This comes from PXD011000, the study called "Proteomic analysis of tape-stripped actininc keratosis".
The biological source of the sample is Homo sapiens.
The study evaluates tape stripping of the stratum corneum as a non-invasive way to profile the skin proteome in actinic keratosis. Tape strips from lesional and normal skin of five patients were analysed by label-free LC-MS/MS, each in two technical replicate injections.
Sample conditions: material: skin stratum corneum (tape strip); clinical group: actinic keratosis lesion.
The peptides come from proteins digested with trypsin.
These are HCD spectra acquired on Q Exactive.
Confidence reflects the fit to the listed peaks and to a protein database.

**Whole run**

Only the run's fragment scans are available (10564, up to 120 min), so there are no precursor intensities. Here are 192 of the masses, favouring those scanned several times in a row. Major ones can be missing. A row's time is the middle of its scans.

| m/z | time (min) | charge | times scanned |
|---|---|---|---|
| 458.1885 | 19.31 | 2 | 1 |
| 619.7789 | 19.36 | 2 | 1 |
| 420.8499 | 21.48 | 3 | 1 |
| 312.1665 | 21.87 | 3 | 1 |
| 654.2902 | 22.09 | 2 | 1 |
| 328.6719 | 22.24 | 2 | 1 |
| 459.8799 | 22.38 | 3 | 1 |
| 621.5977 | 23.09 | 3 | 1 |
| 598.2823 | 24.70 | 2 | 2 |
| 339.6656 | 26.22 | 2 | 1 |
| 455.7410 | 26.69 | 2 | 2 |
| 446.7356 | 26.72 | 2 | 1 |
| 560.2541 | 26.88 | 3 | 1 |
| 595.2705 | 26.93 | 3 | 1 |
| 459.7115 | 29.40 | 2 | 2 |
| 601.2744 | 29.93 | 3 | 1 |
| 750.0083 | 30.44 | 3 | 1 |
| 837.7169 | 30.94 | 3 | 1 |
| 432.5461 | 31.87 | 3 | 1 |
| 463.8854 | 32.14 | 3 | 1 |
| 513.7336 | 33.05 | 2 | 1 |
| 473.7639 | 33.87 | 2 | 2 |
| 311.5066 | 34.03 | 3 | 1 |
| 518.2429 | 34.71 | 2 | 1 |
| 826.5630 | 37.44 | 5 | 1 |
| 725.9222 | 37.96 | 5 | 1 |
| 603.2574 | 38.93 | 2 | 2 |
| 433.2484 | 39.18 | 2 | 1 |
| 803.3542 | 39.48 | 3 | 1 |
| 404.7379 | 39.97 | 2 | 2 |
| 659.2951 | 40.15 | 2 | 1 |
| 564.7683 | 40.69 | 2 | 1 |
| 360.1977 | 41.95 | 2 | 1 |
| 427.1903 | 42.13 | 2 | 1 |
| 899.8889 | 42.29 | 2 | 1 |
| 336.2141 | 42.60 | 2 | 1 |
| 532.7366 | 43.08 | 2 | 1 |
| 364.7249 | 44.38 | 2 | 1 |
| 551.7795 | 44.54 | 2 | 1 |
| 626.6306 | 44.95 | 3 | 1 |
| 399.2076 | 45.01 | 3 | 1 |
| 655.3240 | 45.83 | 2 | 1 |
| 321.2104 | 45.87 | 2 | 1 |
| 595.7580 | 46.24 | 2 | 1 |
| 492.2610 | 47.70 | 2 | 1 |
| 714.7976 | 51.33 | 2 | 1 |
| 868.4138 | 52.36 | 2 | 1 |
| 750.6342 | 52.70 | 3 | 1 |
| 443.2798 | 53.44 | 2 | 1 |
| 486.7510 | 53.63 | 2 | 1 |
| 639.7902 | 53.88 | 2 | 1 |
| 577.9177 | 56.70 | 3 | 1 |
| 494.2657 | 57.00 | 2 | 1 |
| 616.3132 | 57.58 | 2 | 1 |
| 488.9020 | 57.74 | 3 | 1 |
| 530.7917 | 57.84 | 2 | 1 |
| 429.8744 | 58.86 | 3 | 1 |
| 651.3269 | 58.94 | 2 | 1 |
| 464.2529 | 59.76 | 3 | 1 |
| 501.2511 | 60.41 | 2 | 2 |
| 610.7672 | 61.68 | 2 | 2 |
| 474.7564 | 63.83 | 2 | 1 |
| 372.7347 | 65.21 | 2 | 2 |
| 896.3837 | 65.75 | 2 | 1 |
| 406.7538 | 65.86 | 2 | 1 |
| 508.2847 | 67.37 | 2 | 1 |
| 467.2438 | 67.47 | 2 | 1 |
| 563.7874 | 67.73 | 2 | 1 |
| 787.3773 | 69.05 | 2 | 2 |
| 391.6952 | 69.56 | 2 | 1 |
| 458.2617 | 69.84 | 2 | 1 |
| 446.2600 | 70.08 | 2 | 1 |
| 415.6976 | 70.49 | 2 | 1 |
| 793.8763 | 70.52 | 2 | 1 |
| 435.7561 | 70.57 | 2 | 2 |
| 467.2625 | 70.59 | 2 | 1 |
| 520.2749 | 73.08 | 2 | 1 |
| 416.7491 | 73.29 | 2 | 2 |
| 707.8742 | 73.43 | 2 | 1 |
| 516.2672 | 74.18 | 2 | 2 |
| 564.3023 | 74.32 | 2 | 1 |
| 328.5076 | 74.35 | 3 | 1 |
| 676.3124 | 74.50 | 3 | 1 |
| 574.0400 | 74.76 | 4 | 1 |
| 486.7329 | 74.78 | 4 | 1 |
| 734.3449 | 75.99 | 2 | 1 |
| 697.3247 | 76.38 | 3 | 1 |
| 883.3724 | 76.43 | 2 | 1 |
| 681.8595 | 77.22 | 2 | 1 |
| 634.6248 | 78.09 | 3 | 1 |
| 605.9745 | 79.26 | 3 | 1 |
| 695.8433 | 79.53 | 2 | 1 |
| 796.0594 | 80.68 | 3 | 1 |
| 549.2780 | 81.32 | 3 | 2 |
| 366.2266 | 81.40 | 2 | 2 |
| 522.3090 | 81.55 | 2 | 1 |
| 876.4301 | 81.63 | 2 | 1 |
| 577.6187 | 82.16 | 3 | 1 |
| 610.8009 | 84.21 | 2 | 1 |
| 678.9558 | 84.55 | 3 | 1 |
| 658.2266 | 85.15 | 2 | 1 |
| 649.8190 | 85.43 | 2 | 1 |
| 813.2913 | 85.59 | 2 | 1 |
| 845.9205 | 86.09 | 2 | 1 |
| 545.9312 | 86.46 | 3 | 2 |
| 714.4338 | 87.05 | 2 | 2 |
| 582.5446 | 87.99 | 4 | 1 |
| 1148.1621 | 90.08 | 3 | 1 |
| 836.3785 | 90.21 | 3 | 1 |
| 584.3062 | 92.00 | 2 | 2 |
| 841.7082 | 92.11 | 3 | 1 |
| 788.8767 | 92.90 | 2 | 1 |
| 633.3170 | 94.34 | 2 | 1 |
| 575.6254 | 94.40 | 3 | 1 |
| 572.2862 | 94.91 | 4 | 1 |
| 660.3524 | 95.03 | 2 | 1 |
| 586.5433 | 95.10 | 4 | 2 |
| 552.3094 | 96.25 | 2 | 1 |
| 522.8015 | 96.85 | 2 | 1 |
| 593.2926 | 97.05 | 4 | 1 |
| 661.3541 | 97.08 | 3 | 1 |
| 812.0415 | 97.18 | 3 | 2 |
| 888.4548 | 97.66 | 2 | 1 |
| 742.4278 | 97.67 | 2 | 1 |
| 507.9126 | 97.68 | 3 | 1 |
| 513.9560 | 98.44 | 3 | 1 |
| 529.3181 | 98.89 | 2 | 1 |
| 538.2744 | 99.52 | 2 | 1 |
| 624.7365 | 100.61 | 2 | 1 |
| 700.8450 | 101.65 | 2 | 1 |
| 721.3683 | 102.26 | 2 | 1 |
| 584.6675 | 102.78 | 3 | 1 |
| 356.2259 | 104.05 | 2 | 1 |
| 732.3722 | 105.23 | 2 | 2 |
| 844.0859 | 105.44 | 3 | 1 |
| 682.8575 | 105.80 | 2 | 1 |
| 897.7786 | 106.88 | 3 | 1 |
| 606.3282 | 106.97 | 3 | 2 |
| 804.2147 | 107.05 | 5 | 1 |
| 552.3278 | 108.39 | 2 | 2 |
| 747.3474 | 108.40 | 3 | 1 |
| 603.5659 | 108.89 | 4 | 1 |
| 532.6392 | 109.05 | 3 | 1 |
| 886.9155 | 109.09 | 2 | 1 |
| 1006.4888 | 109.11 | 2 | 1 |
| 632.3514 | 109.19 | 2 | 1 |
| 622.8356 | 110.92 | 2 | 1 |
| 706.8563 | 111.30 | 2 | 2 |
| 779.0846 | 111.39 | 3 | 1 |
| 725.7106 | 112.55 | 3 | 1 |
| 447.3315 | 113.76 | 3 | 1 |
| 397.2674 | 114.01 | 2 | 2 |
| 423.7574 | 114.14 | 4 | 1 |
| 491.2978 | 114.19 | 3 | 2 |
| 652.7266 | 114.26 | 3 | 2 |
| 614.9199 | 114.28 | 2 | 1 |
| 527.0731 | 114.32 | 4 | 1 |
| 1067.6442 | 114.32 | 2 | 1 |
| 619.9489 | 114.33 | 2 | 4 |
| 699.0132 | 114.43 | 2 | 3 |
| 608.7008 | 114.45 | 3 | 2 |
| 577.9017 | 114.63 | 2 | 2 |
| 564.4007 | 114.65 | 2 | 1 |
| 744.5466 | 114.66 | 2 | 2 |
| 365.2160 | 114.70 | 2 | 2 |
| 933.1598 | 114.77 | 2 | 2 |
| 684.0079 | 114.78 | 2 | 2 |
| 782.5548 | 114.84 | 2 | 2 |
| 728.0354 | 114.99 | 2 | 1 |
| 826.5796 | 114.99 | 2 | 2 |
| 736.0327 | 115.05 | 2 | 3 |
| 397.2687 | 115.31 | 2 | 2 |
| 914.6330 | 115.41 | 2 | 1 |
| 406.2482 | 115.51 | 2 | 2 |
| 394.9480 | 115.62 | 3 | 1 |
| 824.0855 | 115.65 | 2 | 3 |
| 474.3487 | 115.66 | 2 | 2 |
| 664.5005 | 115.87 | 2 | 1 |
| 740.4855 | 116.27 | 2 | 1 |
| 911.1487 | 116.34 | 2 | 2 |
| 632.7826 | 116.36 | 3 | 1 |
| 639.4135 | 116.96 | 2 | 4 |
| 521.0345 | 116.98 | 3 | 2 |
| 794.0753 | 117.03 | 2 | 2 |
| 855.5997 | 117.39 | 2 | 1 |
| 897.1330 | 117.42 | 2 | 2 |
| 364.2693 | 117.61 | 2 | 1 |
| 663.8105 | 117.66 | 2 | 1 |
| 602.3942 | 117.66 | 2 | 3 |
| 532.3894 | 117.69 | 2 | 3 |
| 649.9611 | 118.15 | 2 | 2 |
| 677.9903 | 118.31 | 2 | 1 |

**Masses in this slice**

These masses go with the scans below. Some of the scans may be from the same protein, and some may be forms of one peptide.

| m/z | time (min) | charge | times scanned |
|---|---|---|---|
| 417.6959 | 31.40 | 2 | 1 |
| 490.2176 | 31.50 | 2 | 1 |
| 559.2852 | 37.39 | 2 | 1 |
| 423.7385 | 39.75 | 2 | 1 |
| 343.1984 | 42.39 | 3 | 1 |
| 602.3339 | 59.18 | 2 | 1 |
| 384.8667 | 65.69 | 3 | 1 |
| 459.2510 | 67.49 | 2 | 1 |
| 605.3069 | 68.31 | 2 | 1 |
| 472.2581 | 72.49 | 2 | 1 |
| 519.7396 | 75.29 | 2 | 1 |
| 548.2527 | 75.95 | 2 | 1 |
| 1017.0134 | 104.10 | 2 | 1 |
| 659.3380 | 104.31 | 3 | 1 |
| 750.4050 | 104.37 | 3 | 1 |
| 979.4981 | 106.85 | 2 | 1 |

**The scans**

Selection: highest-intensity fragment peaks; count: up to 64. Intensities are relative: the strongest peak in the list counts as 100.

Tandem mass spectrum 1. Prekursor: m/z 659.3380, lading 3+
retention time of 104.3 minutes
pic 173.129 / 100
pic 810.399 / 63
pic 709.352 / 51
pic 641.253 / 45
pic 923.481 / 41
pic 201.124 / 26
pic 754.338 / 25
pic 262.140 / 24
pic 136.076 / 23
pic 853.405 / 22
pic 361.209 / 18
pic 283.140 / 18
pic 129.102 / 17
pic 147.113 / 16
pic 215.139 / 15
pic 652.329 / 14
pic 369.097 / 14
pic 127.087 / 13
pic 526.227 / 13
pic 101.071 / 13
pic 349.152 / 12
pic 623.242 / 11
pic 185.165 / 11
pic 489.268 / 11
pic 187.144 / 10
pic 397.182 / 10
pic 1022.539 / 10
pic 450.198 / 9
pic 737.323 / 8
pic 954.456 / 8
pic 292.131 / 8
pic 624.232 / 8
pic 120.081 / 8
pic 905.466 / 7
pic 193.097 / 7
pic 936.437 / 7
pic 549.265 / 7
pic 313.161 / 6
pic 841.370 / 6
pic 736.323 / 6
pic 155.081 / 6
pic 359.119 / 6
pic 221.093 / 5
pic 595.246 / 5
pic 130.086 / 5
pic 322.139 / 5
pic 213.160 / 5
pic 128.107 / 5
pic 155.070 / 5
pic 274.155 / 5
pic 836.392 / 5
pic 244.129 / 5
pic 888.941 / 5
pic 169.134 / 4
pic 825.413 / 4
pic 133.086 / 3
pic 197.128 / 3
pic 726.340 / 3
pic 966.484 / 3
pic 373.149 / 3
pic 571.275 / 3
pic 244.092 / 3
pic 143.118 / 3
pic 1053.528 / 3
Annotated peaks:
immonium Q 101.071
internal PG-CO 127.087
y1-H2O 129.102
y1-NH3 130.086
immonium Y 136.076
y1 147.113
internal PG 155.081
a2 173.129
internal LV-CO 185.165
internal LT-CO 187.144
internal GY-CO 193.097
internal LT-H2O 197.128
b2 201.124
internal LV 213.160
internal LT 215.139
internal GY 221.093
internal NE 244.092
y2-H2O 244.129
y2 262.140
internal PGQ 283.140
internal YQ 292.131
internal TGY 322.139
internal GYQ 349.152
internal NED 359.119
y3 361.209
internal PGQN 397.182
internal TGYQ 450.198
y4 489.268
internal PGQNE 526.227
internal PGQNED 641.253
y5 652.329
y6 709.352
b7 726.340
y7 810.399
b8 841.370
y8-H2O 905.466
y8 923.481
b9-H2O 936.437
b9 954.456
b10 1053.528
Leading candidate: SLPGQNEDLVLTGYQVDK
How sure: 99%
Other candidates: none found

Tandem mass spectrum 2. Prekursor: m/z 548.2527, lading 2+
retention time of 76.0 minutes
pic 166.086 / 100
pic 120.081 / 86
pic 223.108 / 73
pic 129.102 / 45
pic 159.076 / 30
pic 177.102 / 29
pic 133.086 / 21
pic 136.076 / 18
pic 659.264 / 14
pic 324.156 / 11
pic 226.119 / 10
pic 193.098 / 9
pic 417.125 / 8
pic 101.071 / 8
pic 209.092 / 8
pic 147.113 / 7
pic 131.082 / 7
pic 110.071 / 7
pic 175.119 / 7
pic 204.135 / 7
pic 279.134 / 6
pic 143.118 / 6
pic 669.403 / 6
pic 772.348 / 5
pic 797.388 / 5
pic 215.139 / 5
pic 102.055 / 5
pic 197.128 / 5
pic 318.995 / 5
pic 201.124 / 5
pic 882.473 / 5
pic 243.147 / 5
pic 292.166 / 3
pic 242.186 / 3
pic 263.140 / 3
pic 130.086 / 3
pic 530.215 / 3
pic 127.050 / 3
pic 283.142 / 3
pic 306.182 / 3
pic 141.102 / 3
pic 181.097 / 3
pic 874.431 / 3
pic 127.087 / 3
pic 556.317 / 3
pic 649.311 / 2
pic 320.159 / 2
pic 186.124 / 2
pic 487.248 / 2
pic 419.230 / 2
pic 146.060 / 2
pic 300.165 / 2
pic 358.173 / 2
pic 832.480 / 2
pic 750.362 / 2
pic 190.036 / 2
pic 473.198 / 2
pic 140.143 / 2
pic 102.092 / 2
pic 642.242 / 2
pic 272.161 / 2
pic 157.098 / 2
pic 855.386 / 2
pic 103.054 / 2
Annotated peaks:
immonium F 120.081
internal TG-CO 131.082
internal TG 159.076
y1 166.086
internal LT-H2O 197.128
internal LT 215.139
y2 223.108
b2-NH3 226.119
b2 243.147
internal LTG 272.161
y3 324.156
b3 358.173
internal DDE(+57.02) 417.125
y4-H2O 419.230
b4 473.198
b5-NH3 642.242
b5 659.264
b6 772.348
b7-H2O 855.386
Leading candidate: NKDDE(+57.02)LTGF
How sure: 60%
Other candidates: NKDD(+57.02)ELTGF, probability 10%
The fragments leave the site open.

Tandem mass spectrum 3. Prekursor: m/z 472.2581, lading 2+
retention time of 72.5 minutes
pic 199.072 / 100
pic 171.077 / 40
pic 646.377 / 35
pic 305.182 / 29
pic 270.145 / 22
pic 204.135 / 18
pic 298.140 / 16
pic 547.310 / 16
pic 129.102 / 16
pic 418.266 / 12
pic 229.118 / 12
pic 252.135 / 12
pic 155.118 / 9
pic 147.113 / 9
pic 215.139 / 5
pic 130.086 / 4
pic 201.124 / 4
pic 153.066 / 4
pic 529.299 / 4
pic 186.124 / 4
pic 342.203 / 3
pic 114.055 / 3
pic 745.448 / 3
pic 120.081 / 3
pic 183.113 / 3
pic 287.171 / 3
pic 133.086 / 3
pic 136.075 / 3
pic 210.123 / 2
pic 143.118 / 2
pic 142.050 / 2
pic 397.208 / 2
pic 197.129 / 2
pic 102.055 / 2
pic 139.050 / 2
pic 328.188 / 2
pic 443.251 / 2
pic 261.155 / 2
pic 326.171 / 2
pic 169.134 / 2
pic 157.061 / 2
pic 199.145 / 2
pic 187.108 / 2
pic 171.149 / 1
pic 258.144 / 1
Annotated peaks:
immonium E 102.055
a1 114.055
y1-H2O 129.102
y1-NH3 130.086
b1 142.050
y1 147.113
a2 171.077
internal VV-CO 171.149
y2-H2O 186.124
y2-NH3 187.108
internal IT-H2O 197.129
b2 199.072
internal VV 199.145
y4-NH3^2 201.124
y2 204.135
internal IT 215.139
internal VE 229.118
a3 270.145
y3-H2O 287.171
b3 298.140
y3 305.182
internal VVE 328.188
internal VEI 342.203
b4 397.208
y4 418.266
internal VEIT 443.251
y5-H2O 529.299
y5 547.310
y6 646.377
y7 745.448
Leading candidate: (+26.02)-DGVVEITGK
How sure: 90%
Other candidates: none found

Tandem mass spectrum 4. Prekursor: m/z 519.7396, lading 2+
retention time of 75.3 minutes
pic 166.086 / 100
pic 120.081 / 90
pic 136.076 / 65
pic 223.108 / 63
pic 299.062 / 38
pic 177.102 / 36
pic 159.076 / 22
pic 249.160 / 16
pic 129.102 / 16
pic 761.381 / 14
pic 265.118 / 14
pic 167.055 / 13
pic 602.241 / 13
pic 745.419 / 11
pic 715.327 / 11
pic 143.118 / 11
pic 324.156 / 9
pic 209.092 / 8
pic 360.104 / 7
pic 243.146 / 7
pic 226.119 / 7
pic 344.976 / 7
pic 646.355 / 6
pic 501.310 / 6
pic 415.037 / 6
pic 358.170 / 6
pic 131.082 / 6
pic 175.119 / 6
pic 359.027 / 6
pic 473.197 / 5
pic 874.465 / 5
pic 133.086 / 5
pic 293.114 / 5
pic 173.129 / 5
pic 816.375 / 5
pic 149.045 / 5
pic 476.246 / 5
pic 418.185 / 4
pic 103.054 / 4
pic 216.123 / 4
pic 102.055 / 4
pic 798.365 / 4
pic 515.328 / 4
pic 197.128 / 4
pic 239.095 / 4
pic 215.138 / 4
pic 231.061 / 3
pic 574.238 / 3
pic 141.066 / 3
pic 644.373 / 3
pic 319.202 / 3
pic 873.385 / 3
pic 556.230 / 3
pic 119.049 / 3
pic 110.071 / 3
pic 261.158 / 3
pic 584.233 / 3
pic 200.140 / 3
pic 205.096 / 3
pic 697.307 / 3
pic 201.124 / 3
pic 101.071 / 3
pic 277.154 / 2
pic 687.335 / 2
Annotated peaks:
immonium E 102.055
immonium F 120.081
internal TG-CO 131.082
internal TG-H2O 141.066
internal TG 159.076
y1 166.086
internal LT-H2O 197.128
y2-H2O 205.096
internal LT 215.138
y2 223.108
b2-NH3 226.119
internal DD 231.061
b2 243.146
b5-NH3^2 293.114
y3 324.156
b3 358.170
internal DDE 360.104
b4 473.197
b5-H2O 584.233
b5 602.241
a6 687.335
b6 715.327
b7-H2O 798.365
b7 816.375
Leading candidate: NKDDELTGF
How sure: 99%
Other candidates: none found

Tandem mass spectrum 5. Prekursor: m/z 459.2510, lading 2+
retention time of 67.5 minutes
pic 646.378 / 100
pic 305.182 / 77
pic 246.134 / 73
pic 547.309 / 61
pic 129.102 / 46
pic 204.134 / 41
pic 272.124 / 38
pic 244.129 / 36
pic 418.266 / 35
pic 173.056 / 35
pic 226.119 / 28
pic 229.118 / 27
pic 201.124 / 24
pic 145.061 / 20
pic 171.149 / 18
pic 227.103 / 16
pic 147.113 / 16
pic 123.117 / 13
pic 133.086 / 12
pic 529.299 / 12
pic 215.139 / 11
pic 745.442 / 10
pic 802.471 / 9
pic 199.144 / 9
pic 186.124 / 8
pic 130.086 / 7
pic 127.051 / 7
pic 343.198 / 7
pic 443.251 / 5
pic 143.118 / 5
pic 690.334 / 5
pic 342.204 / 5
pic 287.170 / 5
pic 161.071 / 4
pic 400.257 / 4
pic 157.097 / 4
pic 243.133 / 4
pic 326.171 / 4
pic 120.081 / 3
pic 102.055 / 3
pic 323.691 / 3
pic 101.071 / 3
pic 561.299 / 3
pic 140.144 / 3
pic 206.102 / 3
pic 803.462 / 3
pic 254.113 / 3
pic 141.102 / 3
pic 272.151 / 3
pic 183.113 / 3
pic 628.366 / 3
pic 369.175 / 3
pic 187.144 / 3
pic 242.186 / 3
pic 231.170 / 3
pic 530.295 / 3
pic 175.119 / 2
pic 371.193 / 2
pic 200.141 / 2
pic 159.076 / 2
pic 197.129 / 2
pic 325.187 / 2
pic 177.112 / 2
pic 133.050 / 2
Relative to scan 3, the neutral mass is about 26.01 Da lighter. The peaks in common include scan 3's y1, y2, y3, y4, y5, y6 and y7. Moved by the same mass: scan 3's b2 to 173.056, b3 to 272.124, b4 to 371.193.
Annotated peaks:
immonium E 102.055
y1-H2O 129.102
y1-NH3 130.086
a2 145.061
y1 147.113
internal GV 157.097
internal TG 159.076
internal VV-CO 171.149
b2 173.056
y2-H2O 186.124
internal IT-CO 187.144
internal IT-H2O 197.129
internal VV 199.144
y4-NH3^2 201.124
y2 204.134
internal IT 215.139
internal VE 229.118
internal EI 243.133
a3 244.129
b3-H2O 254.113
b3 272.124
y3-H2O 287.170
y3 305.182
y6^2 323.691
internal VEI 342.204
a4 343.198
b4 371.193
y4-H2O 400.257
y4 418.266
internal VEIT 443.251
y5-H2O 529.299
y5 547.309
y6-H2O 628.366
y6 646.378
y7 745.442
y8 802.471
Leading candidate: DGVVEITGK
How sure: 99%
Other candidates: none found

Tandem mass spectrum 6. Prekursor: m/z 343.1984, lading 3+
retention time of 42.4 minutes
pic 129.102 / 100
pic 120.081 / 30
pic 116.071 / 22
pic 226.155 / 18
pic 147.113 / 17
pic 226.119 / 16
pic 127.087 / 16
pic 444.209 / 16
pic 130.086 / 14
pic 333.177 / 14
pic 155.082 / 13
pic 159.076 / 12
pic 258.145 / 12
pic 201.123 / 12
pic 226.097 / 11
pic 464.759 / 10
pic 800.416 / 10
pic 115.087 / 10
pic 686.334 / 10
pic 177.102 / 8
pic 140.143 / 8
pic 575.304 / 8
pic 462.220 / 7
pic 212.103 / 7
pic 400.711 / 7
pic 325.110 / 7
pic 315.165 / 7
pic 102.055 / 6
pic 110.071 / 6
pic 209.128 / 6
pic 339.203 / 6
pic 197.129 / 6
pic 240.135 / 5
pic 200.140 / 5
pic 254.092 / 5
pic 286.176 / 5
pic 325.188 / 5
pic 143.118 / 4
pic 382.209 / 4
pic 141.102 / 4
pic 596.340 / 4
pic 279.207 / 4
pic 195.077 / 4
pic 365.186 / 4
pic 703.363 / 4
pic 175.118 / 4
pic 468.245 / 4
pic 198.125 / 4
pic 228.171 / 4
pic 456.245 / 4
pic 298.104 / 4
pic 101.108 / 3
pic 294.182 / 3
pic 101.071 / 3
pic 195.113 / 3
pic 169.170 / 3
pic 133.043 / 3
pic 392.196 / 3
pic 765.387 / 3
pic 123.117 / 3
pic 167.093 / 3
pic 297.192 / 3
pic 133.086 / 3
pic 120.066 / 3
Annotated peaks:
immonium Q 101.071
immonium K 101.108
immonium E 102.055
y1-H2O 129.102
y1-NH3 130.086
y1 147.113
y2^2 167.093
b2 228.171
y2-H2O 315.165
y2 333.177
b6-H2O^2 339.203
y6-NH3^2 392.196
y6^2 400.711
y3-H2O 444.209
y7-NH3^2 456.245
y3 462.220
y7^2 464.759
internal PQLE 468.245
y4 575.304
y5-NH3 686.334
y5 703.363
y6 800.416
Leading candidate: VKPQLEE(+57.02)K
How sure: 90%
Other candidates: none found

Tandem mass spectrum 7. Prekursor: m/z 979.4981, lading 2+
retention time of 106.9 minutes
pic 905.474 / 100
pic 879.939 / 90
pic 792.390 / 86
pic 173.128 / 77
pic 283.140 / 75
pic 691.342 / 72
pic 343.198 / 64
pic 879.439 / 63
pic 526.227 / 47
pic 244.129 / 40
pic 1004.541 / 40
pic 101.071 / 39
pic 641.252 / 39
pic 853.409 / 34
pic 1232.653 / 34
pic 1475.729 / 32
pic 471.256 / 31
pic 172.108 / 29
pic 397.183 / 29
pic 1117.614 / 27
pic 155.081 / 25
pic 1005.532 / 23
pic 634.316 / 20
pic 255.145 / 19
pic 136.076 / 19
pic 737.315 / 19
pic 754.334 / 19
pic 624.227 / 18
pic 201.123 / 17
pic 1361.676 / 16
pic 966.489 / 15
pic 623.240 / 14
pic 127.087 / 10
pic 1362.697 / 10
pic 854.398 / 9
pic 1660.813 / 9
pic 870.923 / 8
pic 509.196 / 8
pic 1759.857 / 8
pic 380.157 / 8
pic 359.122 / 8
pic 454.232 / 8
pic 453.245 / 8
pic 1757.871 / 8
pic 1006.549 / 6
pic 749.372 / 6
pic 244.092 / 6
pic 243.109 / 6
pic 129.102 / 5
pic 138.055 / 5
Relative to scan 1, the neutral mass is about 18.01 Da lighter. Recurring here: that scan's b2. Moved by the same mass: that scan's y2 to 244.129, y3 to 343.198, y4 to 471.256, y5 to 634.316, y6 to 691.342.
Annotated peaks:
immonium Q 101.071
internal PG-CO 127.087
y1-H2O 129.102
immonium Y 136.076
internal PG 155.081
a2 173.128
b2 201.123
internal QN 243.109
internal NE 244.092
y2 244.129
internal PGQ 283.140
y3 343.198
internal NED 359.122
internal PGQN 397.183
y4-H2O 453.245
y4-NH3 454.232
y4 471.256
internal PGQNE 526.227
y5 634.316
internal PGQNED 641.252
y6 691.342
y7 792.390
y16-NH3^2 870.923
y16^2 879.439
y16^2 M+1 879.939
y8 905.474
y9 1004.541
y11 1232.653
y13 1475.729
y15 1660.813
y16 1757.871
Leading candidate: SLPGQNEDLVLTGYQVD(-18.01)K
How sure: 90%
Other candidates: none found

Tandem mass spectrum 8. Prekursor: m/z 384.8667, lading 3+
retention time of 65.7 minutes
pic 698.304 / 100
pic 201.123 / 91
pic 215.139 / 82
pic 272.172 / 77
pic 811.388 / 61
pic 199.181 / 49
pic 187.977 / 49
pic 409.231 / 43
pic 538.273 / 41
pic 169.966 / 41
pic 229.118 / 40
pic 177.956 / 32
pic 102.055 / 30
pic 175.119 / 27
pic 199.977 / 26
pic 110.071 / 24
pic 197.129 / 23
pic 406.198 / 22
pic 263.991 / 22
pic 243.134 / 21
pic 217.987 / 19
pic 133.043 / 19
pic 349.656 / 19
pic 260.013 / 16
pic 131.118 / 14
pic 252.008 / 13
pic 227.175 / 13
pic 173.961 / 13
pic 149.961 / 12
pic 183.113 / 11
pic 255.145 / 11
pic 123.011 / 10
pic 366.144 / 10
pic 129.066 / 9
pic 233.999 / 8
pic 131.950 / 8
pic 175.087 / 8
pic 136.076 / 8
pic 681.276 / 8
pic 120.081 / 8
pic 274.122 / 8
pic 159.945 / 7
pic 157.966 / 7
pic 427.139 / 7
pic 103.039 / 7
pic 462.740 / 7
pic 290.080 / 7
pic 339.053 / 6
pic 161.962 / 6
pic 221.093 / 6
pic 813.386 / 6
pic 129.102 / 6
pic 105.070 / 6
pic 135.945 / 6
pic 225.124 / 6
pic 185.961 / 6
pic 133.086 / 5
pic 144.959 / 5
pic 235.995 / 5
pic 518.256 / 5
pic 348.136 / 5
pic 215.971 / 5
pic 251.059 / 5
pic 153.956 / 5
Annotated peaks:
immonium E 102.055
immonium H 110.071
immonium C(cam) 133.043
y1 175.119
internal IL-CO 199.181
a2 201.123
internal EI-CO 215.139
internal EI-H2O 225.124
internal IL 227.175
b2 229.118
internal EI 243.134
y2-NH3 255.145
y2 272.172
internal LC(+57.02) 274.122
internal C(+57.02)E 290.080
y5^2 349.656
y6^2 406.198
y3 409.231
internal C(+57.02)EH 427.139
y7^2 462.740
y8-H2O^2 518.256
y4 538.273
y5-NH3 681.276
y5 698.304
y6 811.388
Leading candidate: VEILC(+57.02)EHPR
How sure: 99%
Other candidates: none found

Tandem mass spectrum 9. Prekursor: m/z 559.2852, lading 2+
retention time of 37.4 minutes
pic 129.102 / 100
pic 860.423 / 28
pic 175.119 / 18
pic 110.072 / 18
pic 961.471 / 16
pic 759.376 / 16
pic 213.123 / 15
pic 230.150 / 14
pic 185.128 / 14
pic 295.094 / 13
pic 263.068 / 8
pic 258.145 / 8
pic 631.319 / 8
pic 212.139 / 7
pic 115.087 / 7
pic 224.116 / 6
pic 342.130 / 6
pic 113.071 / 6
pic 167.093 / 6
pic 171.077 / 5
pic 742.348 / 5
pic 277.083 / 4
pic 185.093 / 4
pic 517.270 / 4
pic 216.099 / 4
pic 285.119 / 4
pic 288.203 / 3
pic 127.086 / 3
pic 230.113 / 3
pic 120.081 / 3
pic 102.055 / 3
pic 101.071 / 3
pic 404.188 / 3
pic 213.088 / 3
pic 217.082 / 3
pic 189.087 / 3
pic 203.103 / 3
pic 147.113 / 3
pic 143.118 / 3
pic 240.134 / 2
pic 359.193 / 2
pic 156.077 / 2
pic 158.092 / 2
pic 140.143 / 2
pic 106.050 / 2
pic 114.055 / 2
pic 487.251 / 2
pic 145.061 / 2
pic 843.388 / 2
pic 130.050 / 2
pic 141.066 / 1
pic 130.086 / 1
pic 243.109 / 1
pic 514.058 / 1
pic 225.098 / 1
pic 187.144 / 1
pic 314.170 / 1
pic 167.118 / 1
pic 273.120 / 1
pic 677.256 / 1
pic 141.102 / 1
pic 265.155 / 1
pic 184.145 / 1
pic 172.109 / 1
Annotated peaks:
immonium Q 101.071
b1 145.061
y1-NH3 158.092
y1 175.119
a2 230.150
b2-H2O 240.134
b2 258.145
internal NSA 273.120
b3 359.193
b4 487.251
y5 517.270
y6 631.319
y8 860.423
Leading candidate: (+57.02)-SLTQNSAPSR
How sure: 85%
Other candidates: none found

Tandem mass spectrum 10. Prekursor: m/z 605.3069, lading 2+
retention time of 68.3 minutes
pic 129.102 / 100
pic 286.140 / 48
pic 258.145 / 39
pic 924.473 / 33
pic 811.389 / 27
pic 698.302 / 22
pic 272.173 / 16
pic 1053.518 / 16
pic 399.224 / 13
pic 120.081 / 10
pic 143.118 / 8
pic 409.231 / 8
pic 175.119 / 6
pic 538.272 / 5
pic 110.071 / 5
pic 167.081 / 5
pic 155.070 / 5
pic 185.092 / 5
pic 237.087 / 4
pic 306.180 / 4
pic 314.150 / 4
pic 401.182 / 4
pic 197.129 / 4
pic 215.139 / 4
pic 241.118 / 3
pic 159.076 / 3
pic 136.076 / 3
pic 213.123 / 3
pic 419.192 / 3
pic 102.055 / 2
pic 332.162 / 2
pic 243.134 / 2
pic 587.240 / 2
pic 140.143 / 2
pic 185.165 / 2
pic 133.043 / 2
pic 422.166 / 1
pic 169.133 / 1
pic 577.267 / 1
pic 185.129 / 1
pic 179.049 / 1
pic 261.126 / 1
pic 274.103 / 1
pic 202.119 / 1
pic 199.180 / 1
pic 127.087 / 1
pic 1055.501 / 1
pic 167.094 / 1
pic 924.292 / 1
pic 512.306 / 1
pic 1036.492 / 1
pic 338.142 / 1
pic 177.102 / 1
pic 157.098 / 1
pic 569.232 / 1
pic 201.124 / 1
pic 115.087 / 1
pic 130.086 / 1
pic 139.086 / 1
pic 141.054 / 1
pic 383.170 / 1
Against scan 8, this peptide measures about 57.02 Da heavier. Recurring here: scan 8's y1, y2, y3, y4, y5 and y6. Shifted by that mass: scan 8's b2 to 286.140.
Annotated peaks:
immonium E 102.055
immonium H 110.071
a1 129.102
immonium C(cam) 133.043
b1 157.098
y1 175.119
internal EI-CO 215.139
internal EI 243.134
a2 258.145
y4-NH3^2 261.126
y2 272.173
b2 286.140
b3 399.224
y3 409.231
b4 512.306
y4 538.272
y5 698.302
y6 811.389
y7 924.473
y8-NH3 1036.492
y8 1053.518
Leading candidate: (+57.02)-VEILC(+57.02)EHPR
How sure: 85%
Other candidates: none found

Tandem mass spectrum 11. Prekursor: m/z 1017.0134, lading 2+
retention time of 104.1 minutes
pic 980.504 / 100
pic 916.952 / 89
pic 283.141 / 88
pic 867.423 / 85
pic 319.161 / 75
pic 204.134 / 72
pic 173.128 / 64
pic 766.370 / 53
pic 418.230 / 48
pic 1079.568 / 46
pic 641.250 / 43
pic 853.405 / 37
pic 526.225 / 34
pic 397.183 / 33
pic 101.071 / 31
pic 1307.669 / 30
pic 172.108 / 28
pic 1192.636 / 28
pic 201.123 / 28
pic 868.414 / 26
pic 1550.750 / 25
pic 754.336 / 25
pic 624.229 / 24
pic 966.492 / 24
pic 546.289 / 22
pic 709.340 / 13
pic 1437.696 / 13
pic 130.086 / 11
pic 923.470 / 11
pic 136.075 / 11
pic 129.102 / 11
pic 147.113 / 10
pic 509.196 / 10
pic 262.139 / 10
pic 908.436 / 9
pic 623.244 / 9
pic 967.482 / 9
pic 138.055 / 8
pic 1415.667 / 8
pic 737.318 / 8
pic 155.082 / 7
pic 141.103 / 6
Relative to scan 1, the neutral mass is about 57.02 Da heavier. Recurring here: that scan's b2 and y1. Shifted by that mass: that scan's y2 to 319.161, y3 to 418.230, y4 to 546.289, y5 to 709.340, y6 to 766.370.
Annotated peaks:
immonium Q 101.071
y1-H2O 129.102
y1-NH3 130.086
immonium Y 136.075
y1 147.113
internal PG 155.082
a2 173.128
b2 201.123
internal PGQ 283.141
y2 319.161
internal PGQN 397.183
y3 418.230
internal PGQNE 526.225
y4 546.289
internal PGQNED 641.250
y5 709.340
y6 766.370
y7 867.423
y15^2 868.414
y16-NH3^2 908.436
y16^2 916.952
y8 980.504
y9 1079.568
y10 1192.636
y11 1307.669
y13 1550.750
Leading candidate: SLPGQNEDLVLTGYQVD(+57.02)K
How sure: 70%
Other candidates: none found

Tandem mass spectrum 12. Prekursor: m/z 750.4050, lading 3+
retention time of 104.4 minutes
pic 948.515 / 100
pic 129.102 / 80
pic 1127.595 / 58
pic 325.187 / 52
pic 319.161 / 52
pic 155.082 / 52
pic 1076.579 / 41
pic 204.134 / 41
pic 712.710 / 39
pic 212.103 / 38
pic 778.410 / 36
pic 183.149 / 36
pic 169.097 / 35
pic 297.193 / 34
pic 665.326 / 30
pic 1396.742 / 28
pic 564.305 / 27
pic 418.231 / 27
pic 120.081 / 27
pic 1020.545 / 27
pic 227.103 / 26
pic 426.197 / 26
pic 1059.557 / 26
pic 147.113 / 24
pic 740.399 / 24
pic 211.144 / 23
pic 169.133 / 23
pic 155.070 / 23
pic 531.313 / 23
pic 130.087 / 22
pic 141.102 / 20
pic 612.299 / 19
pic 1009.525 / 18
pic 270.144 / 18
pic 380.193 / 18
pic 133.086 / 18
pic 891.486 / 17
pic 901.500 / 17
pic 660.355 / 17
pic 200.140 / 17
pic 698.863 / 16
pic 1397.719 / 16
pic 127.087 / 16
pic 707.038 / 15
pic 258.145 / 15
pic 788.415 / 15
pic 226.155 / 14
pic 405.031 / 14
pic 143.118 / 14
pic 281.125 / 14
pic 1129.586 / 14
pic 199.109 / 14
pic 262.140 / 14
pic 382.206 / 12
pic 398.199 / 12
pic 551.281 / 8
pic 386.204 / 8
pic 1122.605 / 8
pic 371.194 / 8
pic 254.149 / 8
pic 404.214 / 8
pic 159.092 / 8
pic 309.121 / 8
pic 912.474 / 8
Annotated peaks:
y1-H2O 129.102
y1-NH3 130.087
y1 147.113
a2 183.149
b2 211.144
internal PGG 212.103
internal GLS 258.145
internal PAT 270.144
a4 297.193
y2 319.161
b4 325.187
internal EIQ 371.194
y3 418.231
y4 531.313
y9^2 564.305
y5 660.355
y12^2 698.863
y20^3 712.710
y6 788.415
y7 901.500
y20-H2O^2 1059.557
b12 1122.605
y9 1127.595
y12 1396.742
Leading candidate: IPGGLSEAKPATPEIQEIVD(+57.02)K
How sure: 75%
Other candidates: none found

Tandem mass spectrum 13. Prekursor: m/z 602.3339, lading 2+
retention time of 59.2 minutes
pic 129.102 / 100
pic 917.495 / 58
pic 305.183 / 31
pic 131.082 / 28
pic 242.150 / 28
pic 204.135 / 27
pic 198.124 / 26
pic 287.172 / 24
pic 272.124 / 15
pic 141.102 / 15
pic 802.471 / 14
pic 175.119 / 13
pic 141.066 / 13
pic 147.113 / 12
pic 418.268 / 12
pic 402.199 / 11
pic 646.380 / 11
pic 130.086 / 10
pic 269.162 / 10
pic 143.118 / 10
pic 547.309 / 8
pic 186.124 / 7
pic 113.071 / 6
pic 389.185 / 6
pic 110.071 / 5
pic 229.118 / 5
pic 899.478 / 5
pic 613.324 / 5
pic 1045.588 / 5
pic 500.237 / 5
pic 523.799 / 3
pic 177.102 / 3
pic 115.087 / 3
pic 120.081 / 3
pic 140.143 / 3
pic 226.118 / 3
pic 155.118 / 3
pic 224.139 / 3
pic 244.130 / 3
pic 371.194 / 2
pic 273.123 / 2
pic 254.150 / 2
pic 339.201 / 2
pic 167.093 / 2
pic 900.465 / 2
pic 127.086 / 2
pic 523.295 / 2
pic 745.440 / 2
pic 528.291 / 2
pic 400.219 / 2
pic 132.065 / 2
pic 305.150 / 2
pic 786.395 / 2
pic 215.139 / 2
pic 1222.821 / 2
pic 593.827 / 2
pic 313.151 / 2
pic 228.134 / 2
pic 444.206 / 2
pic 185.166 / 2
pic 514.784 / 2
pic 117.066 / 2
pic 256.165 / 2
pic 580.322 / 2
Against scan 5, this peptide measures about 286.17 Da heavier. Shared peaks include scan 5's y1, y2, y3, y4, y5, y6, y7 and y8.
Annotated peaks:
y1-H2O 129.102
y1-NH3 130.086
a1 131.082
y1 147.113
y2-H2O 186.124
y2 204.135
internal IT 215.139
internal VE 229.118
internal KD 244.130
internal GVV 256.165
b2-H2O 269.162
internal DGV 272.124
b2 287.172
y3 305.183
internal DGVV 371.194
internal KDGV 400.219
b3 402.199
y4 418.268
y10-NH3^2 514.784
y10^2 523.295
y5 547.309
precursor-NH3^2 593.827
y6 646.380
y7 745.440
b7 786.395
y8 802.471
b8 899.478
y9-NH3 900.465
y9 917.495
y10 1045.588
Leading candidate: (+57.02)-TKDGVVEITGK
How sure: 85%
Other candidates: none found

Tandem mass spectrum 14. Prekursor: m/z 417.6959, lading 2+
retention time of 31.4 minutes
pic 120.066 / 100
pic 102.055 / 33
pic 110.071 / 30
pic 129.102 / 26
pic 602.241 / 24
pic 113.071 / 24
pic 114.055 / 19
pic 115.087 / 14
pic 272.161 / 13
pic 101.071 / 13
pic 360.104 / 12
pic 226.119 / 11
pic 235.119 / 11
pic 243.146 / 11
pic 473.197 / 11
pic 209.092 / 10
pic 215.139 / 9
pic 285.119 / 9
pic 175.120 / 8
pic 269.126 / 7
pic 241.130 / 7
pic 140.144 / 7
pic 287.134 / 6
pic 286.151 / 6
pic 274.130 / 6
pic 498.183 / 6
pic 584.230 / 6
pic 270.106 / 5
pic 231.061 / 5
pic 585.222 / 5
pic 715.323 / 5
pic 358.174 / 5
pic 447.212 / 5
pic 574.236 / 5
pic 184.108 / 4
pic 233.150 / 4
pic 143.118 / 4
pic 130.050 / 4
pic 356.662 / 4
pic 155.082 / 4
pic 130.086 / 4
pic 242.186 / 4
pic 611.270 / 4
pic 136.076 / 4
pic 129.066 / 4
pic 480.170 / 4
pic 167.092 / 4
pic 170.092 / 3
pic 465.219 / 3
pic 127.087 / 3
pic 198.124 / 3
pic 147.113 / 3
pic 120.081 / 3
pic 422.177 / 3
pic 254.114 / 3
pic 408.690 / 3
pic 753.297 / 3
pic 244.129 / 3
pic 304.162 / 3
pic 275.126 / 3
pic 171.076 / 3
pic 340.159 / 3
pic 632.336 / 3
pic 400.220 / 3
Relative to scan 4, this peptide measures about 204.09 Da lighter. The peaks in common include scan 4's b2, b3, b4, b5 and b6. Moved by the same mass: that scan's y3 to 120.066 (y1 here).
Annotated peaks:
y1-H2O 102.055
y1 120.066
y2-H2O 215.139
b2-NH3 226.119
internal DD 231.061
y2 233.150
b2 243.146
internal KD 244.129
b3-H2O 340.159
b3 358.174
internal DDE 360.104
precursor-H2O^2 408.690
b4 473.197
y5-H2O 574.236
b5-H2O 584.230
b5-NH3 585.222
b5 602.241
b6 715.323
Leading candidate: NKDDELT
How sure: 95%
Other candidates: none found

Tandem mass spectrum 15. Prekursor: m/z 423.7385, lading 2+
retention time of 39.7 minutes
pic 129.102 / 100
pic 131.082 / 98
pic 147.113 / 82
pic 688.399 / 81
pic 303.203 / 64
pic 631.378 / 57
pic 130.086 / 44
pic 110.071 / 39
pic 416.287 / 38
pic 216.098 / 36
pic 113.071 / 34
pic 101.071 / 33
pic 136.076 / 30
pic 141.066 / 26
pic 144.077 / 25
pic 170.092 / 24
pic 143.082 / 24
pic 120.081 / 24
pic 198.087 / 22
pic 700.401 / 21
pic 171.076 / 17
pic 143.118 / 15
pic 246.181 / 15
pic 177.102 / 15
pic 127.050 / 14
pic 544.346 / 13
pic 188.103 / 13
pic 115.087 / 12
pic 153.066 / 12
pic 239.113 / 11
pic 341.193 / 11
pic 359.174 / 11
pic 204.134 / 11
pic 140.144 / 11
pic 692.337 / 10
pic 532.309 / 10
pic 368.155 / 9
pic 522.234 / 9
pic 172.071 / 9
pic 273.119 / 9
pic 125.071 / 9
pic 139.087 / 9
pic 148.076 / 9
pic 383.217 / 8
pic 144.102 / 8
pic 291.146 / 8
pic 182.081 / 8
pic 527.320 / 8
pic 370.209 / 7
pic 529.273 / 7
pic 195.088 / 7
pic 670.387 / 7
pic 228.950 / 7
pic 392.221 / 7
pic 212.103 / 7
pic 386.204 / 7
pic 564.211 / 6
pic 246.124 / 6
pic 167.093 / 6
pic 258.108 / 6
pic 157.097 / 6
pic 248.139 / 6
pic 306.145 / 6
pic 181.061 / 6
Annotated peaks:
immonium Q 101.071
y1-H2O 129.102
y1-NH3 130.086
a1 131.082
y1 147.113
internal GV 157.097
a2 188.103
b2-H2O 198.087
b2 216.098
y2 246.181
internal GSQ 273.119
y3 303.203
internal GSQI 386.204
y4 416.287
y5-NH3 527.320
y5 544.346
y6 631.378
y7-H2O 670.387
y7 688.399
Leading candidate: (+57.02)-TGSQIGVK
How sure: 85%
Other candidates: none found

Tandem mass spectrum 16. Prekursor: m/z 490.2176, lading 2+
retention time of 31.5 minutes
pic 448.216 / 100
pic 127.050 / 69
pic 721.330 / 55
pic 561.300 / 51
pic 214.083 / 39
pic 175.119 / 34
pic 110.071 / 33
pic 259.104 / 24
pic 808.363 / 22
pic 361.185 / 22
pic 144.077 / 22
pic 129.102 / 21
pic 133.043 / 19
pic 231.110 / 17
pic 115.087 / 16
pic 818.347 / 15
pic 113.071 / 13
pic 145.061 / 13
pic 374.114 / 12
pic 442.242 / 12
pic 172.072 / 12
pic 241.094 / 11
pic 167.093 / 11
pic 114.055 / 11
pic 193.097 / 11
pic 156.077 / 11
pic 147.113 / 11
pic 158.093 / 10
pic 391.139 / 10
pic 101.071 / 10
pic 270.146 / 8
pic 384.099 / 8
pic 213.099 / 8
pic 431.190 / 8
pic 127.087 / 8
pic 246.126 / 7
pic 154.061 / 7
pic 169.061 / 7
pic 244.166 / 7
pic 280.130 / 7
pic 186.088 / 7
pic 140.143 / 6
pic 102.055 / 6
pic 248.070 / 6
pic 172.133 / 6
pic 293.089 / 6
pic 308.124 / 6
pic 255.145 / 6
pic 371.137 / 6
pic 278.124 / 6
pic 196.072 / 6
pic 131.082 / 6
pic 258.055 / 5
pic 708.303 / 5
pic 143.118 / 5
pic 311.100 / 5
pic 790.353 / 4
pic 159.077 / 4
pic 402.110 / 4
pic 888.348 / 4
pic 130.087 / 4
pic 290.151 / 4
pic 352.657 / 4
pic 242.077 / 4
Annotated peaks:
immonium E 102.055
internal SG-H2O 127.050
immonium C(cam) 133.043
a1 144.077
internal SG 145.061
y1-NH3 158.093
b1 172.072
y1 175.119
a2 231.110
b2-H2O 241.094
b2-NH3 242.077
internal SC(+57.02) 248.070
b2 259.104
y6-NH3^2 352.657
y3 361.185
a3 391.139
b3-NH3 402.110
y4-NH3 431.190
y4 448.216
y5 561.300
y6 721.330
y7-H2O 790.353
y7 808.363
Leading candidate: (+57.02)-NSC(+57.02)ISGER
How sure: 85%
Other candidates: none found

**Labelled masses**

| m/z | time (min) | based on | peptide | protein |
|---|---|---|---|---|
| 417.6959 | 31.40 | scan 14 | NKDDELT | CSTA |
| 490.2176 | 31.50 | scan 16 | (+57.02)-NSC(+57.02)ISGER | LGALSL |
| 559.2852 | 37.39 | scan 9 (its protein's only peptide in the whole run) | (+57.02)-SLTQNSAPSR | ZNF26 (rests on one peptide) |
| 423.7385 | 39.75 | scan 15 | (+57.02)-TGSQIGVK | SPINK5 |
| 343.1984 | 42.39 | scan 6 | VKPQLEE(+57.02)K | CSTA |
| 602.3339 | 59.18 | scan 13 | (+57.02)-TKDGVVEITGK | HSPB1 |
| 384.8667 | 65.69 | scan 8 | VEILC(+57.02)EHPR | LGALSL |
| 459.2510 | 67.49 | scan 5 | DGVVEITGK | HSPB1 |
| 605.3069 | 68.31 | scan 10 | (+57.02)-VEILC(+57.02)EHPR | LGALSL |
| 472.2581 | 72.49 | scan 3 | (+26.02)-DGVVEITGK | HSPB1 |
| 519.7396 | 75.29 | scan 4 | NKDDELTGF | CSTA |
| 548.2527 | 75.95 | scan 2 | NKDDE(+57.02)LTGF (uncertain) | CSTA, if the peptide is right |
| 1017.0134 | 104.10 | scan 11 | SLPGQNEDLVLTGYQVD(+57.02)K (uncertain) | CSTA, if the peptide is right |
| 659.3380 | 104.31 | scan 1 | SLPGQNEDLVLTGYQVDK | CSTA |
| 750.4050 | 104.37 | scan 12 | IPGGLSEAKPATPEIQEIVD(+57.02)K (uncertain) | CSTA, if the peptide is right |
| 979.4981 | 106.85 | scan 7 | SLPGQNEDLVLTGYQVD(-18.01)K | CSTA |

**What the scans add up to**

- Scans 1, 4, 6, 7 and 14: 4 peptides of Cystatin-A (CSTA, P01040). These scans cover residues 23-30 and 72-98 of its 98 residues. Scans 2, 11 and 12 may belong here too.
- Scans 3, 5 and 13: 2 peptides of Heat shock protein beta-1 (HSPB1, P04792). These scans cover residues 113-123 of its 205 residues.
- Scans 8, 10 and 16: 2 peptides of Galectin-related protein (LGALSL, Q3ZCW2). These scans cover residues 99-106 and 126-134 of its 172 residues.